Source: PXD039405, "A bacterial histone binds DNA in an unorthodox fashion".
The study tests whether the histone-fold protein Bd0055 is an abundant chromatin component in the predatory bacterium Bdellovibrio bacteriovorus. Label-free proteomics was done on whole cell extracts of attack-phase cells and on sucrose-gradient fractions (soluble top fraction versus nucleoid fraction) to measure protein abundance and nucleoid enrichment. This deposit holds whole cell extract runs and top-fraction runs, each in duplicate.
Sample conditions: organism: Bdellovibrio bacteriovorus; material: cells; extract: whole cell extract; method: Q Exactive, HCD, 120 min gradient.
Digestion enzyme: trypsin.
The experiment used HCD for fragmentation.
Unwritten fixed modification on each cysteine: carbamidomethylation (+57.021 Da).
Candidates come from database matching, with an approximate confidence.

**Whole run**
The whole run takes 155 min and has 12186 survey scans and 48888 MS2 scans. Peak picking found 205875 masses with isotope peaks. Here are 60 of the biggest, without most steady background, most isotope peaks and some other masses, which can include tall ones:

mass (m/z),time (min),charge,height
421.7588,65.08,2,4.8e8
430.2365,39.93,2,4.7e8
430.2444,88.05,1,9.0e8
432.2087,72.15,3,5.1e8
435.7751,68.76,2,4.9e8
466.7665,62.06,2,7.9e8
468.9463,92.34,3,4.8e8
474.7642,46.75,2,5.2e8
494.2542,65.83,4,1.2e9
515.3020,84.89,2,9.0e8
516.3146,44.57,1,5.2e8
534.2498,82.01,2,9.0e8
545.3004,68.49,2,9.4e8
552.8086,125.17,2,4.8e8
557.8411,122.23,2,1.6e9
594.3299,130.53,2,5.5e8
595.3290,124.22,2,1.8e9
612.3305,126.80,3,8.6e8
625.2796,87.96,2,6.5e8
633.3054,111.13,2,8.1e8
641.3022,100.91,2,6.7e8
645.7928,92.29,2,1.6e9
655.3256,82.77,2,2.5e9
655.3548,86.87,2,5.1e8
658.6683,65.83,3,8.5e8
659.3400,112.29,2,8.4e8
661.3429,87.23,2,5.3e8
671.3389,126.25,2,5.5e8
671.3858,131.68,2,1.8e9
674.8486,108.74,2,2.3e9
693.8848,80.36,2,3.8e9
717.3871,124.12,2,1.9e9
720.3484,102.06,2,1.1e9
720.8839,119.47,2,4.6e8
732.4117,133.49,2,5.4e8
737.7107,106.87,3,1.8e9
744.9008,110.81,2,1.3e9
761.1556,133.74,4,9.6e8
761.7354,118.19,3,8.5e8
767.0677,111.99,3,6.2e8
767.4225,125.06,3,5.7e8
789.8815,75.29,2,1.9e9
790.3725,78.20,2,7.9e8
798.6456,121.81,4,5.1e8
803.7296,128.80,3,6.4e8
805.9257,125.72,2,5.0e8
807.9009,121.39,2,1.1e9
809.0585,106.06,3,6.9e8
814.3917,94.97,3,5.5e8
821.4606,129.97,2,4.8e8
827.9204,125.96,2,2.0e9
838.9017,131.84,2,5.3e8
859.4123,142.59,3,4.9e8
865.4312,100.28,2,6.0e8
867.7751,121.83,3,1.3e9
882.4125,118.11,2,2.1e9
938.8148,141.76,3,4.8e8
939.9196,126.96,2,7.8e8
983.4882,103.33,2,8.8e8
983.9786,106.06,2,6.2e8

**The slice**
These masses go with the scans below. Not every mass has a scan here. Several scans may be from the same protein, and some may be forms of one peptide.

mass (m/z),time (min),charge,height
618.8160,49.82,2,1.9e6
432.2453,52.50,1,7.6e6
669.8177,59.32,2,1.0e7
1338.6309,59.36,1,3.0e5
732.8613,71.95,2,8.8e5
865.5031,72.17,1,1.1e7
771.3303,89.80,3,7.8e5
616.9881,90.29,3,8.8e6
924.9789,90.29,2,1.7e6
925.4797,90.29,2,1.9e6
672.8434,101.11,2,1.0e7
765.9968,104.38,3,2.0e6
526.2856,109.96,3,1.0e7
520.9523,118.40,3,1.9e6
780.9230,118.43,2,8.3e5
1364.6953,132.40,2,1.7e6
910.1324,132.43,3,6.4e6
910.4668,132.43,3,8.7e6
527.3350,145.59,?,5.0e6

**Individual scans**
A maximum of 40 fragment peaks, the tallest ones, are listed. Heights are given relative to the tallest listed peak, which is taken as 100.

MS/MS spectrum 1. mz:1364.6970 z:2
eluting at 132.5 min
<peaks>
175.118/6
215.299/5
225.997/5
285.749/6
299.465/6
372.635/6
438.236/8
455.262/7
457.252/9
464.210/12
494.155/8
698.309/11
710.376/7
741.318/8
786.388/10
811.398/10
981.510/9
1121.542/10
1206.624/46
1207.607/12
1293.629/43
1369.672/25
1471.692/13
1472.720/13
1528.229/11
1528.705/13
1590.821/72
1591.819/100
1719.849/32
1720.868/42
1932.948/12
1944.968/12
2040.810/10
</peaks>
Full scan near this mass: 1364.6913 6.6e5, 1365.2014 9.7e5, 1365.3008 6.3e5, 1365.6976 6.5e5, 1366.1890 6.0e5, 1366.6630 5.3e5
Fragment ions:
175.12	y1
464.21	y4
698.31	y6
811.40	y7
981.51	y9
1206.62	y11
1293.63	y12
1590.82	y15
1719.85	y16
1932.95	y18
1121.54	b12-NH3
1591.82	y15 M+1
Proposed peptides:
* ITN[+0.9840]GPAGALNVEPTVSPQGLLSFSSDR (85%)

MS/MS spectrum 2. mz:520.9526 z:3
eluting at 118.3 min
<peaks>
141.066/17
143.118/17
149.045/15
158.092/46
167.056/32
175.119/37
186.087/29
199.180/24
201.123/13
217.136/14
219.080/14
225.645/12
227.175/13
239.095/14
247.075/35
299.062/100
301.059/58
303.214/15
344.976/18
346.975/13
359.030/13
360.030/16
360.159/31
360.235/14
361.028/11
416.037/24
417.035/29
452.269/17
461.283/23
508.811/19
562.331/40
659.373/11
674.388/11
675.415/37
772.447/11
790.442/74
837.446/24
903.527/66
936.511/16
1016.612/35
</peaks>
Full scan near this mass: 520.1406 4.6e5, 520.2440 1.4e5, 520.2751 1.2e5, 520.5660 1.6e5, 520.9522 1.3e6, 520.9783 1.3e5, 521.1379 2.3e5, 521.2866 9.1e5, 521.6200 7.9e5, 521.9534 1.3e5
Fragment ions:
175.12	y1
303.21	y2
360.24	y3
461.28	y4
562.33	y5
675.42	y6
790.44	y7
903.53	y8
452.27	y8(2+)
1016.61	y9
508.81	y9(2+)
186.09	b2
158.09	a2
199.18	internal LL-CO
219.08	internal DM-CO
227.18	internal LL
247.08	internal DM
360.16	internal DML
Proposed peptides:
* NADMLLLDLTTGKR (99%)

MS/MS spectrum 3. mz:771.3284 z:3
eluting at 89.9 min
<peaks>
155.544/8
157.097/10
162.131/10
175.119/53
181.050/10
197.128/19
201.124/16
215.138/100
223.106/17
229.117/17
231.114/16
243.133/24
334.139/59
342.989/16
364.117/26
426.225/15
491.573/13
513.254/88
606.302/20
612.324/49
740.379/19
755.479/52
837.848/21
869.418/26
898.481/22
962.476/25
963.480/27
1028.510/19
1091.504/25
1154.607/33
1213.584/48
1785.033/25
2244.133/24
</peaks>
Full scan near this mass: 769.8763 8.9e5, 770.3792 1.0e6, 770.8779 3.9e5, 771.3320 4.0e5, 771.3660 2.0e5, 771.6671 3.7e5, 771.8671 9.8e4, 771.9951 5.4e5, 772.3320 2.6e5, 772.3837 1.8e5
Fragment ions:
175.12	y1
426.23	y3
513.25	y4
612.32	y5
740.38	y6
869.42	y7
837.85	y14(2+)
243.13	b2
215.14	a2
364.12	internal TM[+15.9949]D
Proposed peptides:
* EIFTM[+15.9949]DWDGANM[+15.9949]EQVSNHR (90%)

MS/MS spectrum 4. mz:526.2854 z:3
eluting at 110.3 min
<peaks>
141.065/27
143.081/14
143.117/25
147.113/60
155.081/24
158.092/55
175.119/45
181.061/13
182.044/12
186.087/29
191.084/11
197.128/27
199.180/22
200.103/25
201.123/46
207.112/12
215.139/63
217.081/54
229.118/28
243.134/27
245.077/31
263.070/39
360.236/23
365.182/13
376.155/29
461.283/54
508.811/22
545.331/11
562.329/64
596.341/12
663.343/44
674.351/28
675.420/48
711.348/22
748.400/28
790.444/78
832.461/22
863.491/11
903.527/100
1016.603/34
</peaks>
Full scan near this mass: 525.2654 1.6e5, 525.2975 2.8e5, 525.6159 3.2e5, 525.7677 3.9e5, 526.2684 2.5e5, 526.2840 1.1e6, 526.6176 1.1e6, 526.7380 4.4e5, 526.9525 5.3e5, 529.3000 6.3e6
Compared with scan 2, the neutral mass is about 16.00 Da heavier. Shared peaks include scan 2's y3, y4, y5, y6, y7, y8, y9 and y9(2+).
Fragment ions:
175.12	y1
360.24	y3
461.28	y4
562.33	y5
675.42	y6
790.44	y7
903.53	y8
1016.60	y9
508.81	y9(2+)
186.09	b2
158.09	a2
197.13	internal LT-H2O
201.12	internal LD-CO
215.14	internal LT
229.12	internal LD
263.07	internal DM[+15.9949]
376.16	internal DM[+15.9949]L
Proposed peptides:
* NADM[+15.9949]LLLDLTTGKR (99%)

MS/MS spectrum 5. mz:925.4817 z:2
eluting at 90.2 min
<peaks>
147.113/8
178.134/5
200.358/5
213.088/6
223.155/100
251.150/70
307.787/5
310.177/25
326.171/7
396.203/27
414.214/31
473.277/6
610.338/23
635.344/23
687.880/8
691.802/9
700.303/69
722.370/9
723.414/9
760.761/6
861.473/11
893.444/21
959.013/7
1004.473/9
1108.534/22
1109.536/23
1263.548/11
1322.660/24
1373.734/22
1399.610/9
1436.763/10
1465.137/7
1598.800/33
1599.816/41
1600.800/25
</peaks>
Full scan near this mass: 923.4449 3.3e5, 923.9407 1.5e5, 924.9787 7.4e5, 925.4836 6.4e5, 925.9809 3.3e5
Fragment ions:
147.11	y1
310.18	y2
635.34	y5
722.37	y6
893.44	y8
1108.53	y10
1322.66	y12
1598.80	y14
251.15	b2
414.21	b3
1004.47	y9-NH3
396.20	b3-H2O
610.34	b5-H2O
723.41	b6-H2O
223.16	a2
213.09	internal PD
326.17	internal PDI
1109.54	y10 M+1
1599.82	y14 M+1
Proposed peptides:
* HIYLTISQGNSPDIYK with an M+1 precursor (99%)

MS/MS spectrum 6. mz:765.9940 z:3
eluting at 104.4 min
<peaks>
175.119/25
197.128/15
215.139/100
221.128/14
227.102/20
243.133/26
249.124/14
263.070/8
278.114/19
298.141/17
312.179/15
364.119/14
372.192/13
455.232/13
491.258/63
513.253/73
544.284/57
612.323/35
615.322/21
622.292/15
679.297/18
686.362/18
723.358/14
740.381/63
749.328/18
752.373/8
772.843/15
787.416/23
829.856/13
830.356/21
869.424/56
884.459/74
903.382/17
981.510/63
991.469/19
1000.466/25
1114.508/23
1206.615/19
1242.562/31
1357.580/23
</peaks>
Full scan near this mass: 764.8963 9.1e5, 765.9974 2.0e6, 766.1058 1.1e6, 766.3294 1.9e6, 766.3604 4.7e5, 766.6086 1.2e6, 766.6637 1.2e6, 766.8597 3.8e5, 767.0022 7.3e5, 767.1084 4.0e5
Compared with scan 3, this peptide measures about 16.00 Da lighter. Shared peaks include that scan's b2, y1, y4, y5, y6 and y7. Moved by the same mass, divided by the ion's charge: that scan's y14(2+) to 829.86.
Fragment ions:
175.12	y1
312.18	y2
513.25	y4
612.32	y5
740.38	y6
869.42	y7
1000.47	y8
1114.51	y9
1242.56	y11
1357.58	y12
679.30	y12(2+)
829.86	y14(2+)
903.38	y15(2+)
243.13	b2
491.26	b4
723.36	y6-NH3
372.19	b3-H2O
215.14	a2
221.13	internal FT-CO
249.12	internal FT
263.07	internal M[+15.9949]D
364.12	internal TM[+15.9949]D
830.36	y14(2+) M+1
Proposed peptides:
* EIFTM[+15.9949]DWDGANMEQVSNHR (99%)

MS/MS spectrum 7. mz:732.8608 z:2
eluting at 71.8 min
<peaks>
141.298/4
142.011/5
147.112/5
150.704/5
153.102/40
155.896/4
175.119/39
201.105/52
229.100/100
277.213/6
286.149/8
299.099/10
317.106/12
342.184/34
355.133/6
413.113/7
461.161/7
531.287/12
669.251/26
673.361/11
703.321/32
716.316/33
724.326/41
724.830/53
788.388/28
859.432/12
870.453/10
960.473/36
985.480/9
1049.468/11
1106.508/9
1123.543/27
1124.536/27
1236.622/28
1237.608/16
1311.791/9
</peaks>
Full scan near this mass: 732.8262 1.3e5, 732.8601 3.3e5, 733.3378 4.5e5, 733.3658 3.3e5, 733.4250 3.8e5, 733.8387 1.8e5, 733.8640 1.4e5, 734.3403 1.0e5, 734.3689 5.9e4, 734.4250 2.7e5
Fragment ions:
147.11	y1
531.29	y5
673.36	y7
788.39	y8
859.43	y9
960.47	y10
1123.54	y11
1236.62	y12
229.10	b2
342.18	b3
1106.51	y11-NH3
201.11	a2
Proposed peptides:
* PMIYTADAAGNNVK (99%)

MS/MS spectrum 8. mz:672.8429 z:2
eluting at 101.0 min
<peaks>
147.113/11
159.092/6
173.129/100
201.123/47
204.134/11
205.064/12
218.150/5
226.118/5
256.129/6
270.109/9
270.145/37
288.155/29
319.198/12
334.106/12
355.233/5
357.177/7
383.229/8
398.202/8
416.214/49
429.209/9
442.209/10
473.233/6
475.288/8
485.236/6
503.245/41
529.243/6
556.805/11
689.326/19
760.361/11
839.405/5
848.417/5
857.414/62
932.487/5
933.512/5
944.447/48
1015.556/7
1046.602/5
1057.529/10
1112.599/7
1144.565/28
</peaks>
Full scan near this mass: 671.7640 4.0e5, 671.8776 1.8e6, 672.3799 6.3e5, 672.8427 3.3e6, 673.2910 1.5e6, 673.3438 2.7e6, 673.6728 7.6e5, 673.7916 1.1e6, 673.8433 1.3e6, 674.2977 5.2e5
Fragment ions:
147.11	y1
204.13	y2
416.21	y4
503.25	y5
689.33	y6
760.36	y7
857.41	y8
429.21	y8(2+)
944.45	y9
1057.53	y10
1144.57	y11
201.12	b2
288.16	b3
398.20	y4-H2O
485.24	y5-H2O
839.41	y8-H2O
270.15	b3-H2O
383.23	b4-H2O
173.13	a2
256.13	internal SPA
270.11	internal PDG
442.21	internal SPAW
159.09	imm W
Proposed peptides:
* SISISPAWSPDGK (99%)

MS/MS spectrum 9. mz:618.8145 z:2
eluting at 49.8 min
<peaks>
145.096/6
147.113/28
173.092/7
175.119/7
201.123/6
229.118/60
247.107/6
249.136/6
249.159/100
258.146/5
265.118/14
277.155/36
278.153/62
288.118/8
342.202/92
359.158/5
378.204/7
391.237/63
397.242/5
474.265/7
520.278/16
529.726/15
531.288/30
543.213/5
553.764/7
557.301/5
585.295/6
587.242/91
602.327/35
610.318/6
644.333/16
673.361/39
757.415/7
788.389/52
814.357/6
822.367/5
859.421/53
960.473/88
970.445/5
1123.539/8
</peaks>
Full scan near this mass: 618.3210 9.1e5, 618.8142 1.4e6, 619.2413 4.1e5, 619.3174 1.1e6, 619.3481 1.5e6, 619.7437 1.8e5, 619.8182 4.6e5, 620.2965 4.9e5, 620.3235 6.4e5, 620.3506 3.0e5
Compared with scan 7, the neutral mass is about 228.09 Da lighter. The peaks in common include scan 7's y1, y5, y7, y8, y9, y10 and y11.
Fragment ions:
147.11	y1
474.27	y4
531.29	y5
602.33	y6
673.36	y7
788.39	y8
859.42	y9
960.47	y10
1123.54	y11
277.16	b2
378.20	b3
585.30	y6-NH3
553.76	y11-NH3(2+)
249.16	a2
145.10	internal TA-CO
173.09	internal TA
247.11	internal YT-H2O
265.12	internal YT
288.12	internal TAD
359.16	internal TADA
Proposed peptides:
* IYTADAAGNNVK (99%)

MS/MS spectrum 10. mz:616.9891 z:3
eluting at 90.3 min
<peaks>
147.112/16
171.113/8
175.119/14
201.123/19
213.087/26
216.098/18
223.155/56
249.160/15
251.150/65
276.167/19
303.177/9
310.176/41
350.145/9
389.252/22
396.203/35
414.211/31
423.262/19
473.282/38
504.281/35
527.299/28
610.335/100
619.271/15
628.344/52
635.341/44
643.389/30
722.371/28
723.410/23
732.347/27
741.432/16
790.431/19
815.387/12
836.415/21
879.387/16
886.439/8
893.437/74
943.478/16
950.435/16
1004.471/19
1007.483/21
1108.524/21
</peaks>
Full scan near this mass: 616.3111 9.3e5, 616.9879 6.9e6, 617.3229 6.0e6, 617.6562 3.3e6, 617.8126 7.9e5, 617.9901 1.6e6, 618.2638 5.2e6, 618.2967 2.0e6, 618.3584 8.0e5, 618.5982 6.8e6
Fragment ions:
147.11	y1
310.18	y2
423.26	y3
635.34	y5
722.37	y6
836.42	y7
893.44	y8
1108.52	y10
251.15	b2
414.21	b3
527.30	b4
628.34	b5
741.43	b6
1004.47	y9-NH3
396.20	b3-H2O
610.34	b5-H2O
723.41	b6-H2O
223.16	a2
201.12	internal IS
213.09	internal PD
216.10	internal SQ
Proposed peptides:
* HIYLTISQGNSPDIYK (99%)

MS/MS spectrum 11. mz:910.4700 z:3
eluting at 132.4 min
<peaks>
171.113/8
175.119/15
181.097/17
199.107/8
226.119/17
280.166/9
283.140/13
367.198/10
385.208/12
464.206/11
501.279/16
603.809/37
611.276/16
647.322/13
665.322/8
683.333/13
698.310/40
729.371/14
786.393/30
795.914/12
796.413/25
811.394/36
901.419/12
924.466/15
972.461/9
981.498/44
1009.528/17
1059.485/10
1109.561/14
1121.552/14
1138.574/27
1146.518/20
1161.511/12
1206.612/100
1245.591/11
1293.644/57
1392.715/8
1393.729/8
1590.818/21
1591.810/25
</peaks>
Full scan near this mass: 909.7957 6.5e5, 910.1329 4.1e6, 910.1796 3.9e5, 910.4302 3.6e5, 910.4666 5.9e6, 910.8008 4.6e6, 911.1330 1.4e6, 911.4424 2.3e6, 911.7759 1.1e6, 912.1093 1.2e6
Fragment ions:
175.12	y1
464.21	y4
611.28	y5
698.31	y6
811.39	y7
924.47	y8
981.50	y9
1109.56	y10
1206.61	y11
603.81	y11(2+)
1293.64	y12
647.32	y12(2+)
1392.72	y13
1590.82	y15
795.91	y15(2+)
683.33	b8
796.41	b9
1009.53	b11
1138.57	b12
665.32	b8-H2O
1121.55	b12-NH3
171.11	internal GL
181.10	internal PT-H2O
199.11	internal PT
226.12	internal PQ
283.14	internal PQG
385.21	internal PTVS
1393.73	y13 M+1
1591.81	y15 M+1
Proposed peptides:
* ITN[+0.9840]GPAGALNVEPTVSPQGLLSFSSDR with an M+1 precursor (90%)

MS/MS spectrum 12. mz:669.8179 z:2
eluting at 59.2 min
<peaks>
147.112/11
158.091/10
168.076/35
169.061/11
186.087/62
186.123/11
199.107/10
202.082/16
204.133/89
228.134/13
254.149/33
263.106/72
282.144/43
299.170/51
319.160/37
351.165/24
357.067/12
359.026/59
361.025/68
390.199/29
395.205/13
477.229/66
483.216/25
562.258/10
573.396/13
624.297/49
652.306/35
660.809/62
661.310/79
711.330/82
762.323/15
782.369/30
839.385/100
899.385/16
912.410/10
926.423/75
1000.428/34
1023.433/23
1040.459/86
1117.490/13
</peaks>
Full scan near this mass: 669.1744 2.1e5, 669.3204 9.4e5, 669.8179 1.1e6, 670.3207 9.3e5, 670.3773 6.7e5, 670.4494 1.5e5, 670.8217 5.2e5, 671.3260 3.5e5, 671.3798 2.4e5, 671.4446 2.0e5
Fragment ions:
147.11	y1
204.13	y2
319.16	y3
390.20	y4
477.23	y5
624.30	y6
711.33	y7
782.37	y8
839.39	y9
926.42	y10
1040.46	y11
186.09	b2
299.17	b3
186.12	y2-H2O
1023.43	y11-NH3
168.08	b2-H2O
169.06	b2-NH3
282.14	b3-NH3
395.21	b4-H2O
483.22	b5-NH3
1117.49	b12-H2O
158.09	a2
660.81	p-H2O(2+)
661.31	p-NH3(2+)
202.08	internal NS
228.13	internal IN
Proposed peptides:
* QGINSGASFSADGK (99%)

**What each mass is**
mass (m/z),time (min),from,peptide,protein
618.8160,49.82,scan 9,IYTADAAGNNVK,tolB
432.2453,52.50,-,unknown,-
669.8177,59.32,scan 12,QGINSGASFSADGK,tolB
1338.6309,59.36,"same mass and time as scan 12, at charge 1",QGINSGASFSADGK,tolB
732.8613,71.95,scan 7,PMIYTADAAGNNVK,tolB
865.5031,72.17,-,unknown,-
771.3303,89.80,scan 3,EIFTM[+15.9949]DWDGANM[+15.9949]EQVSNHR,tolB
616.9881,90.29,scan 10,HIYLTISQGNSPDIYK,tolB
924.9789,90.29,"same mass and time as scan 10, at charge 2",HIYLTISQGNSPDIYK,tolB
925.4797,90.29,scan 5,HIYLTISQGNSPDIYK with an M+1 precursor,tolB
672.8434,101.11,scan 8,SISISPAWSPDGK,tolB
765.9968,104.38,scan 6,EIFTM[+15.9949]DWDGANMEQVSNHR,tolB
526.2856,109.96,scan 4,NADM[+15.9949]LLLDLTTGKR,tolB
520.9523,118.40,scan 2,NADMLLLDLTTGKR,tolB
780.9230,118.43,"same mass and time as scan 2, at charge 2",NADMLLLDLTTGKR,tolB
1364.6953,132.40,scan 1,ITN[+0.9840]GPAGALNVEPTVSPQGLLSFSSDR,tolB
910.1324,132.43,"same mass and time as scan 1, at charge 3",ITN[+0.9840]GPAGALNVEPTVSPQGLLSFSSDR,tolB
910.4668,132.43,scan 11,ITN[+0.9840]GPAGALNVEPTVSPQGLLSFSSDR with an M+1 precursor,tolB
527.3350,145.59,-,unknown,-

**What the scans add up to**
- Scans 1, 2, 3, 4, 5, 6, 7, 8, 9, 10, 11 and 12: 8 peptides of Tol-Pal system protein TolB (tolB, Q6MRB2). These scans cover residues 197-228, 245-258, 265-294, 305-331 and 335-348 of its 461 residues.